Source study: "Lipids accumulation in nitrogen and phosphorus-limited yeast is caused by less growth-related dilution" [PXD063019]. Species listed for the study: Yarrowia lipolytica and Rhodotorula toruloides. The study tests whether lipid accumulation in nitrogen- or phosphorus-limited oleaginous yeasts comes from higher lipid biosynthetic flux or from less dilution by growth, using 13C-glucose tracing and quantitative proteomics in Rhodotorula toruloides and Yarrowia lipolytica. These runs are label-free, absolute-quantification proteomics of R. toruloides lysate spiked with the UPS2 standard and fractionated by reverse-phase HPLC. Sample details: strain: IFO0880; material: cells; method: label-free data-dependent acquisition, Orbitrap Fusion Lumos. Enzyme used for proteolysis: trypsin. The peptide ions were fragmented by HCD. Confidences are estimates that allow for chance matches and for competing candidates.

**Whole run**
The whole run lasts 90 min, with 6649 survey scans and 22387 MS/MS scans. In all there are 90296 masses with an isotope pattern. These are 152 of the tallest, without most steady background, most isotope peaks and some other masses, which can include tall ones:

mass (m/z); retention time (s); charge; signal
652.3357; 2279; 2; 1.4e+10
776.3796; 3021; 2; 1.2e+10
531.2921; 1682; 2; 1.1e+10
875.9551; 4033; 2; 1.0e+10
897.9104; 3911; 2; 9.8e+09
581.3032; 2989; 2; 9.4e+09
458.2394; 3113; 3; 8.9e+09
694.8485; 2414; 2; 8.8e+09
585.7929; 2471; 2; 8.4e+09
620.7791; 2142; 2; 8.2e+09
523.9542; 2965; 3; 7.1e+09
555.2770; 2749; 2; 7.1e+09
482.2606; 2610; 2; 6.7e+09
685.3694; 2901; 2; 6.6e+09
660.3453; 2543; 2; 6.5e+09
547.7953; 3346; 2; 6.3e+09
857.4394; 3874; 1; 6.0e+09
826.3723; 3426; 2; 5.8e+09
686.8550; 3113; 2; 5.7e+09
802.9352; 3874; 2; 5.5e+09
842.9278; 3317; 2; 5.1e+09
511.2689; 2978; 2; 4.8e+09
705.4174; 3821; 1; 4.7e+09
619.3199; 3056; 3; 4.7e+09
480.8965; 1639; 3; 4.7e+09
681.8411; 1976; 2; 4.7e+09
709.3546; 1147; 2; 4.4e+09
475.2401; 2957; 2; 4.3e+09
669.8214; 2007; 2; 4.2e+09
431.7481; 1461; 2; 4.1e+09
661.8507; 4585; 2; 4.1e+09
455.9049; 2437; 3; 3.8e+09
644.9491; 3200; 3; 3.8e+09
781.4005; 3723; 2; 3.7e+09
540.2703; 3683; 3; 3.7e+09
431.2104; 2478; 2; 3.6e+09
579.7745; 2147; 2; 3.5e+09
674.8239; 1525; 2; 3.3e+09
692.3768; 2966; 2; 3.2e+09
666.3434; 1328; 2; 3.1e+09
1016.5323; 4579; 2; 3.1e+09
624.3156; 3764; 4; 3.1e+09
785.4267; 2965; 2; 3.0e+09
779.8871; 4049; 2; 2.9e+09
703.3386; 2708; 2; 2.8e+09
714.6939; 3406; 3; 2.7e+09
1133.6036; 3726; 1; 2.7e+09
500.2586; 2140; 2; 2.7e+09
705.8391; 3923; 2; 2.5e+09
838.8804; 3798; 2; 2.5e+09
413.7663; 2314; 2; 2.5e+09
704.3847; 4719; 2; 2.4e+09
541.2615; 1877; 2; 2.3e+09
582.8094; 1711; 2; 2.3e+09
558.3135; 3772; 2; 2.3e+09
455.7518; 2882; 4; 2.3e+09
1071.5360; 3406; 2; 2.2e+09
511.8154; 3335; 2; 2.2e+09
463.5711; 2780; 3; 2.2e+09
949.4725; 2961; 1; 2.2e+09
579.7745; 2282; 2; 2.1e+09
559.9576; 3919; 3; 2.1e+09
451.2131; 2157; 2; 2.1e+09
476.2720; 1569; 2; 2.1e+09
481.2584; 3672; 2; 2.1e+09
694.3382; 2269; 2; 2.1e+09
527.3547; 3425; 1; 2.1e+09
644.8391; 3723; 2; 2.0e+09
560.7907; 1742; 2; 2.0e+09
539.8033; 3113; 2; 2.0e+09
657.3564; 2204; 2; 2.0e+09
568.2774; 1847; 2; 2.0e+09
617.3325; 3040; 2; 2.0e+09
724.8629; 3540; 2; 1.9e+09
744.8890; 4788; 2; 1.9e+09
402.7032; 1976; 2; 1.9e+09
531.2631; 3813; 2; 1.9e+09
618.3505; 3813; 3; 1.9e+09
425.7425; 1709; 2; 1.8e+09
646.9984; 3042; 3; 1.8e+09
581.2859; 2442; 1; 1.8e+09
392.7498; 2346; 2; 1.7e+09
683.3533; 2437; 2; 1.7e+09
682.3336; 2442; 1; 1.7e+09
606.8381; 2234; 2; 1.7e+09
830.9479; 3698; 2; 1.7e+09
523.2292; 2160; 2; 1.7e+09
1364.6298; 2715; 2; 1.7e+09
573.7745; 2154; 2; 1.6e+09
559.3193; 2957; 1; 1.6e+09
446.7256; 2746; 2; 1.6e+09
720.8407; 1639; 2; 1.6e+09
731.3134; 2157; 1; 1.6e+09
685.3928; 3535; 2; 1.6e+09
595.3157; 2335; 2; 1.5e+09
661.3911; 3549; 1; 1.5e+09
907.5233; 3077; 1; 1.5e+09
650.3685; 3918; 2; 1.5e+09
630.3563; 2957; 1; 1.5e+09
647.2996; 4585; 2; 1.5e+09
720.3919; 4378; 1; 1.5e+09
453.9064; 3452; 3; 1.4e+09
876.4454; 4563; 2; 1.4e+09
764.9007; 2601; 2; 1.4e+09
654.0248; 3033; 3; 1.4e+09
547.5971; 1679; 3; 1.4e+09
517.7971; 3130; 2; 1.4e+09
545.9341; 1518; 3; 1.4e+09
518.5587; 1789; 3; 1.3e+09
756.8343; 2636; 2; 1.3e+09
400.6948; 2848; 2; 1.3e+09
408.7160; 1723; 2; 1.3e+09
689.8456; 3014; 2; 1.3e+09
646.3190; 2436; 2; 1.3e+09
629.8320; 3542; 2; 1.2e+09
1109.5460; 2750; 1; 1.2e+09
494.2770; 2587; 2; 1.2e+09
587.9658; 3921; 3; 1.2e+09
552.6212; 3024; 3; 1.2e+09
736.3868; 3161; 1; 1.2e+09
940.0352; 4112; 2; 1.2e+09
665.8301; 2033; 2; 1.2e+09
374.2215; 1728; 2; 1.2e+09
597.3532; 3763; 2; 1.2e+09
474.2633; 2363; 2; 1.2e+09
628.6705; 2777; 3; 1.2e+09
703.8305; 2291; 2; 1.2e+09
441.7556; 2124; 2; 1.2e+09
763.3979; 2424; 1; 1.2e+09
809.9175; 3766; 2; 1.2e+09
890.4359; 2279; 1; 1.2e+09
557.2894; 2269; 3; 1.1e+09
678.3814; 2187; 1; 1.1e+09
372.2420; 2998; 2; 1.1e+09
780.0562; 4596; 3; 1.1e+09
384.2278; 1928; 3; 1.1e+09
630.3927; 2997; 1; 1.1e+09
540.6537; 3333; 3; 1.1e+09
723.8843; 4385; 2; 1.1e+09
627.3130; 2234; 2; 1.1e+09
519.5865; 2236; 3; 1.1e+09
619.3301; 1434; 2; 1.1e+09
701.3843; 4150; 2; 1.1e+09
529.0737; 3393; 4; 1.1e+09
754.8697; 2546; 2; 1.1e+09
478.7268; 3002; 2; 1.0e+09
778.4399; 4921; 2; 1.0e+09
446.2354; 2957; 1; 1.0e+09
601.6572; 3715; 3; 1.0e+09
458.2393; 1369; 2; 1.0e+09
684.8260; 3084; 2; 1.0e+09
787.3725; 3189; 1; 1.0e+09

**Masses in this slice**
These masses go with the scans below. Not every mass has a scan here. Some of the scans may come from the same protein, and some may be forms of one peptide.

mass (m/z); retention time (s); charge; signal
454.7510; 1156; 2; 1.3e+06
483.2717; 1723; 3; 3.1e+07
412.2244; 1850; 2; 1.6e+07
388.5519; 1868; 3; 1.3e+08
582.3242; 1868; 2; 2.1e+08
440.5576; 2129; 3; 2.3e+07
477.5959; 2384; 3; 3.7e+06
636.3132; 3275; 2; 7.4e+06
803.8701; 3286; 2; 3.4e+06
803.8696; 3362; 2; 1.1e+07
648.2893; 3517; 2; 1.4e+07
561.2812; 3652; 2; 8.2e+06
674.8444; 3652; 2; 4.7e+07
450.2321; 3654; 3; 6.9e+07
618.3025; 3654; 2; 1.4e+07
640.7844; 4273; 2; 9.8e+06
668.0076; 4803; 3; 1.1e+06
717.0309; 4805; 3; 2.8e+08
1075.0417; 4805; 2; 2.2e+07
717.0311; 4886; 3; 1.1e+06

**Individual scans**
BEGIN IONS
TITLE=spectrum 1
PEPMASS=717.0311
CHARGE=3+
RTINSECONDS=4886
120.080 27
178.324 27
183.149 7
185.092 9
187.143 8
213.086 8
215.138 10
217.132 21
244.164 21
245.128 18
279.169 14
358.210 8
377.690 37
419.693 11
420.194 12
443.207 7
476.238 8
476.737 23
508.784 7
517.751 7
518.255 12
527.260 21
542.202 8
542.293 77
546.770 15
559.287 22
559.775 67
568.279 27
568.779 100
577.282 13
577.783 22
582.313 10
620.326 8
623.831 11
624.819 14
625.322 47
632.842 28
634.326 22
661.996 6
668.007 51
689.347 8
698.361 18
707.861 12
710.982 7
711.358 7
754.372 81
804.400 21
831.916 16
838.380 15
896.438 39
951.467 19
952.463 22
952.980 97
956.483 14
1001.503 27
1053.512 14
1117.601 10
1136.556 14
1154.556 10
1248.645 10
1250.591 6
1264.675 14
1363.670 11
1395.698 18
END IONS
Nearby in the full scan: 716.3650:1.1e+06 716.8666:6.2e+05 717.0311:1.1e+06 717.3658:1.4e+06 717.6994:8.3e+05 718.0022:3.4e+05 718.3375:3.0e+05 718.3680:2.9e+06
Fragment annotation: {"y2+": 244.164, "y5+": 542.293, "y7+": 754.372, "y7++": 377.690, "y8++": 443.207, "y14++": 831.916, "y16++": 952.980, "y17++": 1001.503, "y17+++": 668.007, "b2+": 245.128, "b3+": 358.210, "b9++": 582.313, "b10+": 1264.675, "b10++": 632.842, "b11+": 1395.698, "b11++": 698.361, "b13++": 804.400, "b15++": 896.438, "b10-H2O++": 623.831, "b11-H2O++": 689.347, "a2+": 217.132, "prec-NH3+++": 711.358, "int. PS": 185.092, "int. PD": 213.086, "imm. F": 120.080}
Best match: FPLEIRPFYTMPDPSNPK
How sure: 99%

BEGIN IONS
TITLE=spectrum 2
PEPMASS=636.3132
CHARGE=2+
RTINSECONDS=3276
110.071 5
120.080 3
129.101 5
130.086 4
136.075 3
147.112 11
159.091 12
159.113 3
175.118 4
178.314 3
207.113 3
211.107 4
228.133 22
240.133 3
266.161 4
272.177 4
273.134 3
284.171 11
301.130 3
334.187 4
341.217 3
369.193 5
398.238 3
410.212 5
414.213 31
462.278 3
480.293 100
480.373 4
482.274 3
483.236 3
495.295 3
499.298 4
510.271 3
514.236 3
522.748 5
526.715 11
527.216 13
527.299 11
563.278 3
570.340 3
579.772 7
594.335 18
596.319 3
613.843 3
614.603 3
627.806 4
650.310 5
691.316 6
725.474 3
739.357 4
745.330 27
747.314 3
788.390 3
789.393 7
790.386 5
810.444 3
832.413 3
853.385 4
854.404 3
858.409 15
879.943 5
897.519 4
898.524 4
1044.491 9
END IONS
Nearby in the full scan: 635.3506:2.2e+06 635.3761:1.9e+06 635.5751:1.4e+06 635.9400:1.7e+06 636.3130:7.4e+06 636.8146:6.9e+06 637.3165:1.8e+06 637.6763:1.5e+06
Fragment annotation: {"y1+": 147.112, "y2+": 284.171, "y4+": 480.293, "y5+": 594.335, "y6+": 745.330, "y7+": 858.409, "y8+": 1044.491, "y8++": 522.748, "y9++": 579.772, "b2+": 228.133, "b3+": 414.213, "b4+": 527.299, "y1-H2O+": 129.101, "y1-NH3+": 130.086, "y2-H2O+": 266.161, "y4-H2O+": 462.278, "y8-NH3++": 514.236, "b2-NH3+": 211.107, "b4-NH3+": 510.271, "a4+": 499.298, "prec-NH3++": 627.806, "int. NW-CO": 273.134, "int. NW": 301.130, "int. PVH": 334.187, "imm. H": 110.071, "imm. W": 159.091}
Best match: INWIC[Trioxidation]NPVHK
How sure: 90%

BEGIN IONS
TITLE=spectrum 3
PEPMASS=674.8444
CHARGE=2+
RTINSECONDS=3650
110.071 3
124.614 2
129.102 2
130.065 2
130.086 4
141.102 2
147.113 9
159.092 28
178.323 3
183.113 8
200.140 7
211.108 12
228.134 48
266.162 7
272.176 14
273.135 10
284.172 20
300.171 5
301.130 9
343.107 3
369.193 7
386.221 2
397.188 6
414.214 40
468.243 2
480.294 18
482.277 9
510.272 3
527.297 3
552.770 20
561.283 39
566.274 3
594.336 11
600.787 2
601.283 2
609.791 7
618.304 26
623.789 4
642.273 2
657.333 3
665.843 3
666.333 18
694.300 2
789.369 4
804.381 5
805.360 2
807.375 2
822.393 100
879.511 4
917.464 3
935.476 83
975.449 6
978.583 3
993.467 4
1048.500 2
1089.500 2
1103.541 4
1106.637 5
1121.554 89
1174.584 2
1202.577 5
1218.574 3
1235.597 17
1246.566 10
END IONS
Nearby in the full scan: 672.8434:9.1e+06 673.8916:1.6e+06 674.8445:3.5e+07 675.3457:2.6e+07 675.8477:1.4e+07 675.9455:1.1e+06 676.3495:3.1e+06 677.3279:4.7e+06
Compared with scan 2, the neutral mass is about 77.06 Da heavier. Recurring here: that scan's b2+, b3+, b4+, y1+, y2+, y4+ and y5+. Shifted by that mass, divided by the ion's charge: that scan's y6+ to 822.393, y7+ to 935.476, y8+ to 1121.554, y8++ to 561.283, y9++ to 618.304.
Fragment annotation: {"y1+": 147.113, "y2+": 284.172, "y4+": 480.294, "y5+": 594.336, "y6+": 822.393, "y7+": 935.476, "y7++": 468.243, "y8+": 1121.554, "y8++": 561.283, "y9+": 1235.597, "y9++": 618.304, "b2+": 228.134, "b3+": 414.214, "b4+": 527.297, "b9+": 1202.577, "y1-H2O+": 129.102, "y1-NH3+": 130.086, "y2-H2O+": 266.162, "y6-NH3+": 805.360, "y8-NH3++": 552.770, "y9-NH3+": 1218.574, "y9-NH3++": 609.791, "b2-NH3+": 211.108, "b3-NH3+": 397.188, "b4-NH3+": 510.272, "b8-NH3+": 1048.500, "a2+": 200.140, "a3+": 386.221, "a9+": 1174.584, "prec-H2O++": 665.843, "prec-NH3++": 666.333, "int. WI-CO": 272.176, "int. NW-CO": 273.135, "int. WI": 300.171, "int. NW": 301.130, "int. C[Nethylmaleimide]N": 343.107, "int. NWIC[Nethylmaleimide]": 642.273, "imm. H": 110.071, "imm. W": 159.092}
Best match: INWIC[Nethylmaleimide]NPVHK
How sure: 99%

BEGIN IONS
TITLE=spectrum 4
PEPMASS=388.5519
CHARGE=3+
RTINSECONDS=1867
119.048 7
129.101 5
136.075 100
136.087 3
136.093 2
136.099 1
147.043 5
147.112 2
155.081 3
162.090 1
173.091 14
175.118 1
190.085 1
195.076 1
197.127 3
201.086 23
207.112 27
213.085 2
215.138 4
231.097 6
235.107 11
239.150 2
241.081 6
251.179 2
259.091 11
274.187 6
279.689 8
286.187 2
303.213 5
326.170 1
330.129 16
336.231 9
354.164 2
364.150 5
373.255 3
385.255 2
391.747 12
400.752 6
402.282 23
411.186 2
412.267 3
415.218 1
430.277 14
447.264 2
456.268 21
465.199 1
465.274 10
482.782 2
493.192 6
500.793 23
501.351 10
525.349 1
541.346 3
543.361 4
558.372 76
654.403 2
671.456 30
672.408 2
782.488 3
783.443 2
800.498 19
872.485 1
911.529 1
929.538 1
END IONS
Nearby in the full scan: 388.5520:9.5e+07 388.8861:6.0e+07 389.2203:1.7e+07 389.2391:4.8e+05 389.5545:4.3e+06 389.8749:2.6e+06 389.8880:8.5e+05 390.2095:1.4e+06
Fragment annotation: {"y1+": 147.112, "y2+": 303.213, "y3+": 402.282, "y4+": 501.351, "y4++": 251.179, "y5+": 558.372, "y5++": 279.689, "y6+": 671.456, "y6++": 336.231, "y7+": 800.498, "y7++": 400.752, "y8+": 929.538, "y8++": 465.274, "y9++": 500.793, "b2+": 235.107, "b3+": 364.150, "b4+": 493.192, "y1-H2O+": 129.101, "y2-NH3+": 286.187, "y3-NH3+": 385.255, "y5-NH3+": 541.346, "y7-H2O+": 782.488, "y7-H2O++": 391.747, "y8-H2O+": 911.529, "y8-H2O++": 456.268, "a2+": 207.112, "a4+": 465.199, "int. AE-CO": 173.091, "int. AE": 201.086, "int. EE-CO": 231.097, "int. EE-H2O": 241.081, "int. EE": 259.091, "int. AEE": 330.129, "int. GVVR": 412.267, "imm. Y": 136.075}
Best match: YAEEIGVVRK
How sure: 99%

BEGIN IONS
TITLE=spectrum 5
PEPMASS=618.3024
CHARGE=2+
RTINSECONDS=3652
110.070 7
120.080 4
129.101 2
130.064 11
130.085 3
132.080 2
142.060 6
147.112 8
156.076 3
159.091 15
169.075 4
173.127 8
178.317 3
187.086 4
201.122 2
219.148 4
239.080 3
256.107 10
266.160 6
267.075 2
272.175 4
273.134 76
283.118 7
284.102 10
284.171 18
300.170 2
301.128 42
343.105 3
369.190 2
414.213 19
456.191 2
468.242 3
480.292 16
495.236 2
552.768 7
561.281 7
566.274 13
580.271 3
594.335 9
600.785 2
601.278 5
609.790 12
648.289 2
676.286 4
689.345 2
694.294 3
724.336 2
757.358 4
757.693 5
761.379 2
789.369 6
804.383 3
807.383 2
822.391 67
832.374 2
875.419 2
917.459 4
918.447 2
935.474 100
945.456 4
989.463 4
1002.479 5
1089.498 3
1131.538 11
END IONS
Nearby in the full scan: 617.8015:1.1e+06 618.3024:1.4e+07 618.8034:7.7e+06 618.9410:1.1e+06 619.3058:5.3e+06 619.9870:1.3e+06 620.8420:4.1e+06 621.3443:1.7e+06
Relative to scan 3, the neutral mass is about 113.08 Da lighter. The peaks in common include scan 3's y1+, y2+, y4+, y5+, y6+, y7+, y7++ and y8++. Moved by the same mass: that scan's b3+ to 301.128 (b2+ here), b4+ to 414.213 (b3+ here), b9+ to 1089.498 (b8+ here).
Fragment annotation: {"y1+": 147.112, "y2+": 284.171, "y4+": 480.292, "y5+": 594.335, "y6+": 822.391, "y7+": 935.474, "y7++": 468.242, "y8++": 561.281, "b2+": 301.128, "b3+": 414.213, "b8+": 1089.498, "y1-H2O+": 129.101, "y1-NH3+": 130.085, "y2-H2O+": 266.160, "y7-NH3+": 918.447, "y8-NH3++": 552.768, "b2-H2O+": 283.118, "b2-NH3+": 284.102, "a2+": 273.134, "prec-NH3++": 609.790, "int. WI-CO": 272.175, "int. WI": 300.170, "int. C[Nethylmaleimide]N": 343.105, "int. IC[Nethylmaleimide]N": 456.191, "imm. H": 110.070, "imm. W": 159.091}
Best match: NWIC[Nethylmaleimide]NPVHK
How sure: 99%

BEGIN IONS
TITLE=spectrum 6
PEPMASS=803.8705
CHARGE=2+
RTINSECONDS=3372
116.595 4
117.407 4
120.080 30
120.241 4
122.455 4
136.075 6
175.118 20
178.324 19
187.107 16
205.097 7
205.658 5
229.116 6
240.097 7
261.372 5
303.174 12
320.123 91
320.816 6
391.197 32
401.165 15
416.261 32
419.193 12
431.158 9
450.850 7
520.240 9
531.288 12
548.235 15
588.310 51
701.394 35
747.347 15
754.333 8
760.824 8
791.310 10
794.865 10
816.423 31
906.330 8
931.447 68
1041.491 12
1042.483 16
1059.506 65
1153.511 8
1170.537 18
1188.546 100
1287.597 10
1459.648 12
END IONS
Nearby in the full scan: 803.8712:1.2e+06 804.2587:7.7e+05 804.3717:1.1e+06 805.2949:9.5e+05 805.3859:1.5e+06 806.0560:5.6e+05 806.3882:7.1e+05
Fragment annotation: {"y1+": 175.118, "y2+": 303.174, "y3+": 416.261, "y4+": 531.288, "y5+": 588.310, "y6+": 701.394, "y7+": 816.423, "y8+": 931.447, "y9+": 1059.506, "y10+": 1188.546, "y11+": 1287.597, "y13+": 1459.648, "b2+": 205.097, "b3+": 320.123, "b4+": 419.193, "b5+": 548.235, "b7+": 791.310, "y9-H2O+": 1041.491, "y9-NH3+": 1042.483, "y10-H2O+": 1170.537, "a4+": 391.197, "a5+": 520.240, "prec-H2O++": 794.865, "int. VE": 229.116, "int. GDVE": 401.165, "imm. F": 120.080}
Best match: FGDVEQDDLGDIQR
How sure: 99%

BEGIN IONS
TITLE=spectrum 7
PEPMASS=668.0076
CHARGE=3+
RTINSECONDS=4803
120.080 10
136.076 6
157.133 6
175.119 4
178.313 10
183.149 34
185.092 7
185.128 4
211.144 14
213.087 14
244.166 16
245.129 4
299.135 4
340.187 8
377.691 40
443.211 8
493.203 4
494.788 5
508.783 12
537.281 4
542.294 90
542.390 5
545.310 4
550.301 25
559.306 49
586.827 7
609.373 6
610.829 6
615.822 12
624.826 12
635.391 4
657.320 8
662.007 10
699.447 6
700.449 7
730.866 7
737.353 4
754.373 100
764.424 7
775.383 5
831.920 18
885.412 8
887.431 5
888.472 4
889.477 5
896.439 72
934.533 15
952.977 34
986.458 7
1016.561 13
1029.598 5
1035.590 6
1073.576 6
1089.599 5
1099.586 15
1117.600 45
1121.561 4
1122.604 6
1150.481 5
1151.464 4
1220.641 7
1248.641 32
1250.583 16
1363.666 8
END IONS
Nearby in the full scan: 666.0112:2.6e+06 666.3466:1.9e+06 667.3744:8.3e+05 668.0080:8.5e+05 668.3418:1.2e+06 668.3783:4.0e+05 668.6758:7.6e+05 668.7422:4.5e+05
Compared with scan 1, the neutral mass is about 147.07 Da lighter. The peaks in common include that scan's y2+, y5+, y7+, y7++, y8++, y14++ and y16++. Shifted by that mass, divided by the ion's charge: scan 1's b3+ to 211.144 (b2+ here), b9++ to 508.783 (b8++ here), b10+ to 1117.600 (b9+ here), b10++ to 559.306 (b9++ here), b11+ to 1248.641 (b10+ here).
Fragment annotation: {"y2+": 244.166, "y5+": 542.294, "y6+": 657.320, "y7+": 754.373, "y7++": 377.691, "y8+": 885.412, "y8++": 443.211, "y9+": 986.458, "y13++": 775.383, "y14++": 831.920, "y15++": 896.439, "y16++": 952.977, "b2+": 211.144, "b3+": 340.187, "b5+": 609.373, "b8+": 1016.561, "b8++": 508.783, "b9+": 1117.600, "b9++": 559.306, "b10+": 1248.641, "b10++": 624.826, "b12++": 730.866, "y7-NH3+": 737.353, "y15-H2O++": 887.431, "b9-H2O+": 1099.586, "b9-H2O++": 550.301, "b10-H2O++": 615.822, "a2+": 183.149, "prec-H2O+++": 662.007, "int. PS": 185.092, "int. PD": 213.087, "int. PF": 245.129, "int. PSN": 299.135, "imm. F": 120.080, "imm. Y": 136.076}
Best match: PLEIRPFYTMPDPSNPK
How sure: 99%

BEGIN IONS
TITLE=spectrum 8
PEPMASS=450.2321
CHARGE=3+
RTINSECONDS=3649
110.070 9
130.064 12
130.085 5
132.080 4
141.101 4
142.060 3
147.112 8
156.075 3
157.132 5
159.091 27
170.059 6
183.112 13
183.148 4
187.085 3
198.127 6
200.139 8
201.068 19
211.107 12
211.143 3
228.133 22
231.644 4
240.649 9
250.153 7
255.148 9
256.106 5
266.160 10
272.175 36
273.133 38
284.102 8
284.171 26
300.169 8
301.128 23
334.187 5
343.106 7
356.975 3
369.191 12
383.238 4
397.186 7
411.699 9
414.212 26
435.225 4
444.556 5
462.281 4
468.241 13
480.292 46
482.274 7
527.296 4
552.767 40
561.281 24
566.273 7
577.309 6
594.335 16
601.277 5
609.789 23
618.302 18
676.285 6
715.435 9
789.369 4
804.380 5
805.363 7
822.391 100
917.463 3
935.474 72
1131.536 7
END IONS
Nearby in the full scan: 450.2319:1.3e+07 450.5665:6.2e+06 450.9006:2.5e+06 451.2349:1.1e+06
Same neutral mass as scan 3, in a different charge state and at about the same time. Shared peaks include scan 3's y2+, y4+, y5+, y6+, y7+, y7++, y8++ and y9++.
Fragment annotation: {"y1+": 147.112, "y2+": 284.171, "y3+": 383.238, "y4+": 480.292, "y4++": 240.649, "y5+": 594.335, "y6+": 822.391, "y6++": 411.699, "y7+": 935.474, "y7++": 468.241, "y8++": 561.281, "y9++": 618.302, "b2+": 228.133, "b3+": 414.212, "b4+": 527.296, "y1-NH3+": 130.085, "y2-H2O+": 266.160, "y4-H2O+": 462.281, "y5-NH3+": 577.309, "y6-NH3+": 805.363, "y8-NH3++": 552.767, "y9-NH3++": 609.789, "b2-NH3+": 211.107, "b3-NH3+": 397.186, "a2+": 200.139, "prec-NH3+++": 444.556, "int. WI-CO": 272.175, "int. NW-CO": 273.133, "int. WI": 300.169, "int. NW": 301.128, "int. PVH": 334.187, "int. C[Nethylmaleimide]N": 343.106, "imm. H": 110.070, "imm. W": 159.091}
Best match: INWIC[Nethylmaleimide]NPVHK
How sure: 99%

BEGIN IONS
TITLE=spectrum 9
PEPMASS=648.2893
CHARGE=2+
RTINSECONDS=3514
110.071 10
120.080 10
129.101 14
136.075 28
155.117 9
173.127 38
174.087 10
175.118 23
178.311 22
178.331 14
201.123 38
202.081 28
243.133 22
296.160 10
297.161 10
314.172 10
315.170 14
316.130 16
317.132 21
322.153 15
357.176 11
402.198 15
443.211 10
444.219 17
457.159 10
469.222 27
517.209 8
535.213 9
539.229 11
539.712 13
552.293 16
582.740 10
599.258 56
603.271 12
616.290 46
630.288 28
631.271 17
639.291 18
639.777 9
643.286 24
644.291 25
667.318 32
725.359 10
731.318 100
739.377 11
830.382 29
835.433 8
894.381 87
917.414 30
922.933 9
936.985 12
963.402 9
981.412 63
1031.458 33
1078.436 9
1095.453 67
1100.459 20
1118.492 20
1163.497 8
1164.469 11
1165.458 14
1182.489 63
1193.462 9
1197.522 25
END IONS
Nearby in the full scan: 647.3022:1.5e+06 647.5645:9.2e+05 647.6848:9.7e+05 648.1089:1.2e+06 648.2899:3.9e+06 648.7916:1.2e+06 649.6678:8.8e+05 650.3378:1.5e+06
Fragment annotation: {"y1+": 175.118, "y2+": 322.153, "y3+": 469.222, "y4+": 616.290, "y5+": 731.318, "y6+": 894.381, "y7+": 981.412, "y8+": 1095.453, "y9+": 1182.489, "b2+": 201.123, "b3+": 315.170, "b4+": 402.198, "y4-CH4SO+": 552.293, "y4-NH3+": 599.258, "y5-CH4SO+": 667.318, "y6-CH4SO+": 830.382, "y7-CH4SO+": 917.414, "y7-H2O+": 963.402, "y8-CH4SO+": 1031.458, "y8-NH3+": 1078.436, "y8-H2O++": 539.229, "y8-NH3++": 539.712, "y9-CH4SO+": 1118.492, "y9-H2O+": 1164.469, "y9-NH3+": 1165.458, "y9-H2O++": 582.740, "a2+": 173.127, "prec-H2O++": 639.291, "prec-NH3++": 639.777, "int. SN-CO": 174.087, "int. SN": 202.081, "imm. F": 120.080, "imm. Y": 136.075}
Best match: LSNSYDFFM[Oxidation]R
How sure: 99%

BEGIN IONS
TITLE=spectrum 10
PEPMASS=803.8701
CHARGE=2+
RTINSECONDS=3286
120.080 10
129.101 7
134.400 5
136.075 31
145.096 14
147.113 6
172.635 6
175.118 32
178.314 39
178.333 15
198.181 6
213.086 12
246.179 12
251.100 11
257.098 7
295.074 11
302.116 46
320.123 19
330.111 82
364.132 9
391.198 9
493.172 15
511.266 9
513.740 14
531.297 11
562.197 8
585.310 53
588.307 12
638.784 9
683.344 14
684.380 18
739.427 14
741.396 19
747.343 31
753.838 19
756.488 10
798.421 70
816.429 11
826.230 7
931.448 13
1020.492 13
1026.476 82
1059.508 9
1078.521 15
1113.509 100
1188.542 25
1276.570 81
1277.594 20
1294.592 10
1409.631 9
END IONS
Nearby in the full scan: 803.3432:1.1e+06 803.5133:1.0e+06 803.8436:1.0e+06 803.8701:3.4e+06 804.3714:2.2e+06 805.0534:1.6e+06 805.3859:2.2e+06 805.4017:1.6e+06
Same precursor as scan 6. Recurring here: that scan's b3+, y1+, y4+, y5+, y7+, y8+, y9+ and y10+.
Fragment annotation: {"y1+": 175.118, "y4+": 531.297, "y5+": 588.307, "y7+": 816.429, "y8+": 931.448, "y9+": 1059.508, "y10+": 1188.542, "b3+": 320.123, "y6-NH3+": 684.380, "y7-H2O+": 798.421, "b3-H2O+": 302.116, "imm. F": 120.080}
Best match: FGDVEQDDLGDIQR
How sure: 99%

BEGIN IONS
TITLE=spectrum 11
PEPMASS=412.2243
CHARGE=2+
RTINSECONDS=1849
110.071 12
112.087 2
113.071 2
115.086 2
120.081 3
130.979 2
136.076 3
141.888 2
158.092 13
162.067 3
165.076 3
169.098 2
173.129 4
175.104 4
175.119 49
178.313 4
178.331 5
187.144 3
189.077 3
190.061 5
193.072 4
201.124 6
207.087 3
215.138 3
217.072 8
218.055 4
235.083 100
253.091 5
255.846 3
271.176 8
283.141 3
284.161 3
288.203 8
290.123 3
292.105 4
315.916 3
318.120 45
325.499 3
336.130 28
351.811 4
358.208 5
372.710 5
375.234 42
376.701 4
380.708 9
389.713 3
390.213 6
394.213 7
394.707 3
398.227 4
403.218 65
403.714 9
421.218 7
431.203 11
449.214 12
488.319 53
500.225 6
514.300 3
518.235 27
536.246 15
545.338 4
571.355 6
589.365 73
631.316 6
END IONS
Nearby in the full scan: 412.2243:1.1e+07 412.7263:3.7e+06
Fragment annotation: {"y1+": 175.119, "y2+": 288.203, "y3+": 375.234, "y4+": 488.319, "y5+": 589.365, "b2+": 235.083, "b3+": 336.130, "b4+": 449.214, "b5+": 536.246, "y1-NH3+": 158.092, "y2-NH3+": 271.176, "y3-NH3+": 358.208, "y5-H2O+": 571.355, "b2-H2O+": 217.072, "b2-NH3+": 218.055, "b3-H2O+": 318.120, "b4-H2O+": 431.203, "b5-H2O+": 518.235, "b6-H2O+": 631.316, "a2+": 207.087, "a4+": 421.218, "prec-H2O++": 403.218, "prec-NH3++": 403.714, "int. LS-CO": 173.129, "int. TL-CO": 187.144, "int. LS": 201.124, "int. TL": 215.138, "imm. H": 110.071, "imm. R-NH3": 112.087}
Best match: HN[Ammonia-loss]TLSLR
How sure: 75%
Other contenders: another sequence or form 25%

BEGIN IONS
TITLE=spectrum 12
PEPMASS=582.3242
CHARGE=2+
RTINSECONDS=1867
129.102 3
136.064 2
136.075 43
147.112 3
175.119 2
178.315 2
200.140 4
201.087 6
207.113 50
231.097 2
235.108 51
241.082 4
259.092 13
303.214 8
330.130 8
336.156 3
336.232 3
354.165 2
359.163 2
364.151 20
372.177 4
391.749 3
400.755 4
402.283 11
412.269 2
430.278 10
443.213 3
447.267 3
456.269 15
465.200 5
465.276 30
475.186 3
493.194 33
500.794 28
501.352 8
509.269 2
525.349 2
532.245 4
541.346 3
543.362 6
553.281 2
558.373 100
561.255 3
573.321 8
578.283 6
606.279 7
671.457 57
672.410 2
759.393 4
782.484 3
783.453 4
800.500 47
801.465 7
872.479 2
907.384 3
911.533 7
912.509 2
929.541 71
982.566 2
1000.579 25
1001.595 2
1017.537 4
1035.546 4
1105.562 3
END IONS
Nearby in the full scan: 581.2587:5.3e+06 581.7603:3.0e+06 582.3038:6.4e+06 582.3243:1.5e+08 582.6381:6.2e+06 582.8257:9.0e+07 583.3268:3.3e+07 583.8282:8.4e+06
The same neutral mass as scan 4, in a different charge state and at about the same time. The peaks in common include that scan's y5+, y6+, y6++, y7+, y7++, y8+, y8++ and y9++.
Fragment annotation: {"y1+": 147.112, "y2+": 303.214, "y3+": 402.283, "y4+": 501.352, "y5+": 558.373, "y6+": 671.457, "y6++": 336.232, "y7+": 800.500, "y7++": 400.755, "y8+": 929.541, "y8++": 465.276, "y9+": 1000.579, "y9++": 500.794, "b2+": 235.108, "b3+": 364.151, "b4+": 493.194, "b5+": 606.279, "b9+": 1017.537, "b9++": 509.269, "y1-H2O+": 129.102, "y5-NH3+": 541.346, "y7-H2O+": 782.484, "y7-H2O++": 391.749, "y8-H2O+": 911.533, "y8-NH3+": 912.509, "y8-H2O++": 456.269, "y9-H2O+": 982.566, "b4-H2O+": 475.186, "a2+": 207.113, "a3+": 336.156, "a4+": 465.200, "a5+": 578.283, "prec-H2O++": 573.321, "int. AE": 201.087, "int. EE-CO": 231.097, "int. EE-H2O": 241.082, "int. EE": 259.092, "int. AEE": 330.130, "int. EEI-H2O": 354.165, "int. EEI": 372.177, "int. GVVR": 412.269, "int. AEEI": 443.213, "imm. Y": 136.075}
Best match: YAEEIGVVRK
How sure: 99%

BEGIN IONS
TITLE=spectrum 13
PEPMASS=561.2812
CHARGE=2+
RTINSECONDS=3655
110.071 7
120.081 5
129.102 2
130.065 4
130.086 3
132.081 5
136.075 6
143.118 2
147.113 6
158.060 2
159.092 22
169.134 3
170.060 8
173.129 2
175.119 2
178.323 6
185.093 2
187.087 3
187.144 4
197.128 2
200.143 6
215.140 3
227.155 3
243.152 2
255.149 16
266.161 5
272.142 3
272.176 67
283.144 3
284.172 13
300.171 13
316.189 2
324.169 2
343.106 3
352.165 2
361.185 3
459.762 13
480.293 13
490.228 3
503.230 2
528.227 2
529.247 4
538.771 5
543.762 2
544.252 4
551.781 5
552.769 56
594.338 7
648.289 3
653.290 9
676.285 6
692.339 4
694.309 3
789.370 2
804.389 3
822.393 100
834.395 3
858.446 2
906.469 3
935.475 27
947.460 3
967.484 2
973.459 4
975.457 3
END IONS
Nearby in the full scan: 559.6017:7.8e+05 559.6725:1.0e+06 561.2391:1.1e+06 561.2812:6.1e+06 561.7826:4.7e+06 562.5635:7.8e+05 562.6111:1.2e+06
Compared with scan 5, this peptide measures about 114.04 Da lighter. The peaks in common include that scan's y1+, y2+, y4+, y5+, y6+ and y7+. Moved by the same mass: scan 5's b3+ to 300.171 (b2+ here), b8+ to 975.457 (b7+ here).
Fragment annotation: {"y1+": 147.113, "y2+": 284.172, "y4+": 480.293, "y5+": 594.338, "y6+": 822.393, "y7+": 935.475, "b2+": 300.171, "b3+": 528.227, "b7+": 975.457, "y1-H2O+": 129.102, "y1-NH3+": 130.086, "y2-H2O+": 266.161, "a2+": 272.176, "a7+": 947.460, "prec-NH3++": 552.769, "int. PV-CO": 169.134, "int. PV": 197.128, "int. C[Nethylmaleimide]N": 343.106, "imm. H": 110.071, "imm. W": 159.092}
Best match: WIC[Nethylmaleimide]NPVHK
How sure: 99%

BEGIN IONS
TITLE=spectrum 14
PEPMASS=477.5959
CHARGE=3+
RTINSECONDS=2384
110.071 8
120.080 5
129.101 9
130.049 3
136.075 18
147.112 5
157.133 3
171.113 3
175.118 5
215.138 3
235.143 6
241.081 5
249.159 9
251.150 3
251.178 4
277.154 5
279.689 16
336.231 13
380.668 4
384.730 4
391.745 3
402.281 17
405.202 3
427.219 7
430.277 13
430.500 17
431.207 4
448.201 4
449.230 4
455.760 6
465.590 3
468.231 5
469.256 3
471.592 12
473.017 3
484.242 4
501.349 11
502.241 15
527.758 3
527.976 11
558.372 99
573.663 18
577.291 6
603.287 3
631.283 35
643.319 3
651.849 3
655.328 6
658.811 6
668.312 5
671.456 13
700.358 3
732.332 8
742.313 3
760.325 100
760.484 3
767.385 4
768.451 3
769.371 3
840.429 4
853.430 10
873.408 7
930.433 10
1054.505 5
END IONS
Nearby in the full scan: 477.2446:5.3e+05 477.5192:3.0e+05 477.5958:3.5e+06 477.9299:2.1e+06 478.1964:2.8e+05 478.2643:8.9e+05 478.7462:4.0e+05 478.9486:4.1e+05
Compared with scan 4, the neutral mass is about 267.13 Da heavier. Shared peaks include scan 4's y1+, y3+, y4+, y4++, y5+, y5++, y6+ and y6++. Shifted by that mass: that scan's b2+ to 502.241 (b4+ here), b3+ to 631.283 (b5+ here), b4+ to 760.325 (b6+ here).
Fragment annotation: {"y1+": 147.112, "y3+": 402.281, "y4+": 501.349, "y4++": 251.178, "y5+": 558.372, "y5++": 279.689, "y6+": 671.456, "y6++": 336.231, "b3+": 431.207, "b4+": 502.241, "b5+": 631.283, "b6+": 760.325, "b6++": 380.668, "b7+": 873.408, "b8+": 930.433, "y1-H2O+": 129.101, "y7-H2O++": 391.745, "b6-H2O+": 742.313, "a5+": 603.287, "a6+": 732.332, "prec-H2O+++": 471.592, "int. IG": 171.113, "imm. Y": 136.075}
Best match: [Gln->pyro-Glu]-QRYAEEIGVVRK
How sure: 99%

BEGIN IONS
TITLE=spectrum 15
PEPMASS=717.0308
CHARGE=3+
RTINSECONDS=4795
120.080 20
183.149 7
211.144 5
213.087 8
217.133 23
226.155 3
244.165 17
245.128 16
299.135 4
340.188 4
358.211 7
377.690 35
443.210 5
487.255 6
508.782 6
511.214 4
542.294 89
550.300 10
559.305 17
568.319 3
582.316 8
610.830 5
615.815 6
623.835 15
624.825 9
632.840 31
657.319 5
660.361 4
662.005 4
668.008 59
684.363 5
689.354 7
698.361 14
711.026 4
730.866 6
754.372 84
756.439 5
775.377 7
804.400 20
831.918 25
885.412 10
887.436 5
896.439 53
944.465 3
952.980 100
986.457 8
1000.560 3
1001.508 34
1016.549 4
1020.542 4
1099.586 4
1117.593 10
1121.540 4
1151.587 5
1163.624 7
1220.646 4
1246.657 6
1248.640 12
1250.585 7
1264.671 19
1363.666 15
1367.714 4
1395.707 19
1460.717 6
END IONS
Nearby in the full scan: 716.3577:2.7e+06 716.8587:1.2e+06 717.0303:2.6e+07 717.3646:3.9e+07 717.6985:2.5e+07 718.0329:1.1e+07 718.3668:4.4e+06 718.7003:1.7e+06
The same precursor as scan 1, but 2 min earlier. Recurring here: that scan's y5+, y7+, y7++, y8++, y14++, y16++, y17++ and y17+++.
Fragment annotation: {"y2+": 244.165, "y5+": 542.294, "y6+": 657.319, "y7+": 754.372, "y7++": 377.690, "y8+": 885.412, "y8++": 443.210, "y9+": 986.457, "y13++": 775.377, "y14++": 831.918, "y16++": 952.980, "y17++": 1001.508, "y17+++": 668.008, "b2+": 245.128, "b3+": 358.211, "b4+": 487.255, "b6+": 756.439, "b8+": 1000.560, "b9+": 1163.624, "b9++": 582.316, "b10+": 1264.671, "b10++": 632.840, "b11+": 1395.707, "b11++": 698.361, "b13++": 804.400, "b15++": 896.439, "y2-H2O+": 226.155, "b10-H2O+": 1246.657, "b10-H2O++": 623.835, "b11-H2O++": 689.354, "b15-H2O++": 887.436, "b16-H2O++": 944.465, "a2+": 217.133, "a11+": 1367.714, "prec-H2O+++": 711.026, "int. PL-CO": 183.149, "int. PL": 211.144, "int. PD": 213.087, "int. PSN": 299.135, "int. PLE": 340.188, "int. PDPSN": 511.214, "imm. F": 120.080}
Best match: FPLEIRPFYTMPDPSNPK
How sure: 99%

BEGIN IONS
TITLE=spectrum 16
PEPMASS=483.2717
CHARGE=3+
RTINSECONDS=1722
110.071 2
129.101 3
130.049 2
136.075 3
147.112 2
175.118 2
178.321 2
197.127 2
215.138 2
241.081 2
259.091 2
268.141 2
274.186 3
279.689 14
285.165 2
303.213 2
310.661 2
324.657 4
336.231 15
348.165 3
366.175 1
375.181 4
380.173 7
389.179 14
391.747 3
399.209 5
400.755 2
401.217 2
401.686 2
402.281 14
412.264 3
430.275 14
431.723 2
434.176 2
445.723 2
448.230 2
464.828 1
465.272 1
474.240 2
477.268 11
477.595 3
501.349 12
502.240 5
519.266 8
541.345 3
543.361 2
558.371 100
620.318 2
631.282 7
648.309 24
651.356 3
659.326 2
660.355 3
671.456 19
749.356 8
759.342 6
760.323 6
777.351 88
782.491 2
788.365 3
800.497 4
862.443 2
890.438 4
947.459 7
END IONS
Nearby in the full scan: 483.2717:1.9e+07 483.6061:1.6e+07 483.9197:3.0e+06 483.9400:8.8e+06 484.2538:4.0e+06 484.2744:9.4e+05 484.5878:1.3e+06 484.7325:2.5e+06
Against scan 14, the neutral mass is about 17.03 Da heavier. Recurring here: scan 14's y1+, y3+, y4+, y5+, y5++, y6+ and y6++. Moved by the same mass, divided by the ion's charge: that scan's b3+ to 448.230, b4+ to 519.266, b5+ to 648.309, b6+ to 777.351, b6++ to 389.179.
Fragment annotation: {"y1+": 147.112, "y2+": 303.213, "y3+": 402.281, "y4+": 501.349, "y5+": 558.371, "y5++": 279.689, "y6+": 671.456, "y6++": 336.231, "y7+": 800.497, "y7++": 400.755, "y8++": 465.272, "b2+": 285.165, "b3+": 448.230, "b4+": 519.266, "b5+": 648.309, "b5++": 324.657, "b6+": 777.351, "b6++": 389.179, "b7+": 890.438, "b7++": 445.723, "b8+": 947.459, "b11++": 651.356, "y1-H2O+": 129.101, "y5-NH3+": 541.345, "y7-H2O+": 782.491, "y7-H2O++": 391.747, "b2-NH3+": 268.141, "b4-NH3+": 502.240, "b5-NH3+": 631.282, "b6-H2O+": 759.342, "b6-NH3+": 760.323, "b6-H2O++": 380.173, "a5+": 620.318, "a6+": 749.356, "a7+": 862.443, "prec-H2O+++": 477.268, "prec-NH3+++": 477.595, "int. EE-H2O": 241.081, "int. EE": 259.091, "int. GVVR": 412.264, "imm. Y": 136.075}
Best match: QRYAEEIGVVRK
How sure: 99%

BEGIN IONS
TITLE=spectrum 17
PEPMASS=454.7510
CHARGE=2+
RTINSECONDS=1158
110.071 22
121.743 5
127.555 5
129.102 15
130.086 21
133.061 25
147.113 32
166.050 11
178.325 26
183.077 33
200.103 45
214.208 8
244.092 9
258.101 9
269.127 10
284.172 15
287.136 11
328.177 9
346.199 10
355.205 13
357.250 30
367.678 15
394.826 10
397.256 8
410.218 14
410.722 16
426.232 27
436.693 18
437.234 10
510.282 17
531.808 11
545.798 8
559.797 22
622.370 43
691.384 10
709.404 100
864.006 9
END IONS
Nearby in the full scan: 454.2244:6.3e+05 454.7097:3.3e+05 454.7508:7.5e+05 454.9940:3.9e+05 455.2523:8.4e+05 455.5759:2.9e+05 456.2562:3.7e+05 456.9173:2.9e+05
Fragment annotation: {"y1+": 147.113, "y2+": 284.172, "y3+": 397.256, "y5+": 622.370, "y6+": 709.404, "y6++": 355.205, "b2+": 200.103, "b3+": 287.136, "y1-H2O+": 129.102, "y1-NH3+": 130.086, "y6-H2O+": 691.384, "y6-H2O++": 346.199, "y7-NH3++": 410.722, "b2-NH3+": 183.077, "b3-H2O+": 269.127, "int. SPQL": 426.232, "imm. H": 110.071}
Best match: AQSPQLHK
How sure: 99%

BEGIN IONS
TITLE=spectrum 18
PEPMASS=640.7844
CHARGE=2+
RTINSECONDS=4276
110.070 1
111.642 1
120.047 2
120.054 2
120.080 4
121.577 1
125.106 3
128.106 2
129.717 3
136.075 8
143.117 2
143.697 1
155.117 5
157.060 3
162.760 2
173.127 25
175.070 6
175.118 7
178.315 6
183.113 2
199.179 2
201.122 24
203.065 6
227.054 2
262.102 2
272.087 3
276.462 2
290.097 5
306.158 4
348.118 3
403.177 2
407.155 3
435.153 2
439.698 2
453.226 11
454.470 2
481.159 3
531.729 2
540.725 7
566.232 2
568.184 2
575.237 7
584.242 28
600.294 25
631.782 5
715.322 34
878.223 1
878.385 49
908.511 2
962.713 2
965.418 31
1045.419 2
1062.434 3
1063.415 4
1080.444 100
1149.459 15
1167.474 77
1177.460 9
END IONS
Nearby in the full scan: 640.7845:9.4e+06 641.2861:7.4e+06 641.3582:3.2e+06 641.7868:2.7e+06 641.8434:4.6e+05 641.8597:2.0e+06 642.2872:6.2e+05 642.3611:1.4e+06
Compared with scan 9, the neutral mass is about 15.01 Da lighter. The peaks in common include scan 9's b2+ and y1+. Moved by the same mass: scan 9's y8+ to 1080.444, y9+ to 1167.474.
Fragment annotation: {"y1+": 175.118, "y2+": 306.158, "y3+": 453.226, "y4+": 600.294, "y5+": 715.322, "y6+": 878.385, "y6++": 439.698, "y7+": 965.418, "y8+": 1080.444, "y8++": 540.725, "y9+": 1167.474, "y9++": 584.242, "b2+": 201.122, "b4+": 403.177, "y8-H2O+": 1062.434, "y8-NH3+": 1063.415, "y9-H2O+": 1149.459, "y9-H2O++": 575.237, "b2-H2O+": 183.113, "a2+": 173.127, "prec-H2O++": 631.782, "int. SN[Deamidated]-CO": 175.070, "int. SN[Deamidated]": 203.065, "int. SN[Deamidated]S-H2O": 272.087, "int. SN[Deamidated]S": 290.097, "imm. F": 120.080, "imm. Y": 136.075}
Best match: LSN[Deamidated]SYDFFMR
How sure: 99%

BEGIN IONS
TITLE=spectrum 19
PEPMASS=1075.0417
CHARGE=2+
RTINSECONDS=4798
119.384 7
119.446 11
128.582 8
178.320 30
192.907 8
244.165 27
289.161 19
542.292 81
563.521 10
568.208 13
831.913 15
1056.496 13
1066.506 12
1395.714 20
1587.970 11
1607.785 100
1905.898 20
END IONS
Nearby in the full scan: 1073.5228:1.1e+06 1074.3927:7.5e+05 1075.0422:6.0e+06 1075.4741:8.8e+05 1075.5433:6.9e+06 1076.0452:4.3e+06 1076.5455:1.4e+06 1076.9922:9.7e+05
The same neutral mass as scan 15, at another charge and at about the same time. Shared peaks include scan 15's b11+, y2+, y5+ and y14++.
Fragment annotation: {"y2+": 244.165, "y5+": 542.292, "y14++": 831.913, "b11+": 1395.714, "b13+": 1607.785, "b16+": 1905.898}
Best match: FPLEIRPFYTMPDPSNPK
How sure: 60%
Other contenders: another sequence or form 40%

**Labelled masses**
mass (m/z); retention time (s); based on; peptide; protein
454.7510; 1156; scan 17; AQSPQLHK; Aspartate--tRNA ligase, cytoplasmic (A0A2T0AB94)
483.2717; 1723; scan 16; QRYAEEIGVVRK; Aspartate--tRNA ligase, cytoplasmic (A0A2T0AB94)
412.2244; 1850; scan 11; HN[Ammonia-loss]TLSLR (uncertain); Ribosomal protein L15 (A0A511K6U7), if the peptide is right
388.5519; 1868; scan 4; YAEEIGVVRK; Aspartate--tRNA ligase, cytoplasmic (A0A2T0AB94)
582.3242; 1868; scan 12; YAEEIGVVRK; Aspartate--tRNA ligase, cytoplasmic (A0A2T0AB94)
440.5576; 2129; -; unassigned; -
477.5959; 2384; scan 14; [Gln->pyro-Glu]-QRYAEEIGVVRK; Aspartate--tRNA ligase, cytoplasmic (A0A2T0AB94)
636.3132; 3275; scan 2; INWIC[Trioxidation]NPVHK; Ribosomal protein L15 (A0A511K6U7)
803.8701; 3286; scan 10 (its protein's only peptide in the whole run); FGDVEQDDLGDIQR; RHTO0S21e01398g1_1 (A0A061BFY9) (rests on one peptide)
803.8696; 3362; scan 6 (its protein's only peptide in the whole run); FGDVEQDDLGDIQR; RHTO0S21e01398g1_1 (A0A061BFY9) (rests on one peptide)
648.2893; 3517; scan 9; LSNSYDFFM[Oxidation]R; Aspartate--tRNA ligase, cytoplasmic (A0A2T0AB94)
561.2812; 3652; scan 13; WIC[Nethylmaleimide]NPVHK; Ribosomal protein L15 (A0A511K6U7)
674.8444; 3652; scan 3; INWIC[Nethylmaleimide]NPVHK; Ribosomal protein L15 (A0A511K6U7)
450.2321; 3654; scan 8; INWIC[Nethylmaleimide]NPVHK; Ribosomal protein L15 (A0A511K6U7)
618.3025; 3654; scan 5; NWIC[Nethylmaleimide]NPVHK; Ribosomal protein L15 (A0A511K6U7)
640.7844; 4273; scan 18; LSN[Deamidated]SYDFFMR; Aspartate--tRNA ligase, cytoplasmic (A0A2T0AB94)
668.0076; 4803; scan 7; PLEIRPFYTMPDPSNPK; Aspartate--tRNA ligase, cytoplasmic (A0A2T0AB94)
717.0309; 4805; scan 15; FPLEIRPFYTMPDPSNPK; Aspartate--tRNA ligase, cytoplasmic (A0A2T0AB94)
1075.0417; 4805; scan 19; FPLEIRPFYTMPDPSNPK (uncertain); Aspartate--tRNA ligase, cytoplasmic (A0A2T0AB94), if the peptide is right
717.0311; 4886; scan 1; FPLEIRPFYTMPDPSNPK; Aspartate--tRNA ligase, cytoplasmic (A0A2T0AB94)

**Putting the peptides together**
- Scans 1, 4, 7, 9, 12, 14, 15, 16, 17 and 18: 6 peptides of Aspartate--tRNA ligase, cytoplasmic (AAT19DRAFT_14258, A0A2T0AB94). These scans cover residues 375-382, 447-458 and 529-556 of its 636 residues. Scan 19 may belong here too.
- Scans 2, 3, 5, 8 and 13: 3 peptides of Ribosomal protein L15 (Rt10032_c01g0088, A0A511K6U7). These scans cover residues 148-157 of its 201 residues. Scan 11 may belong here too.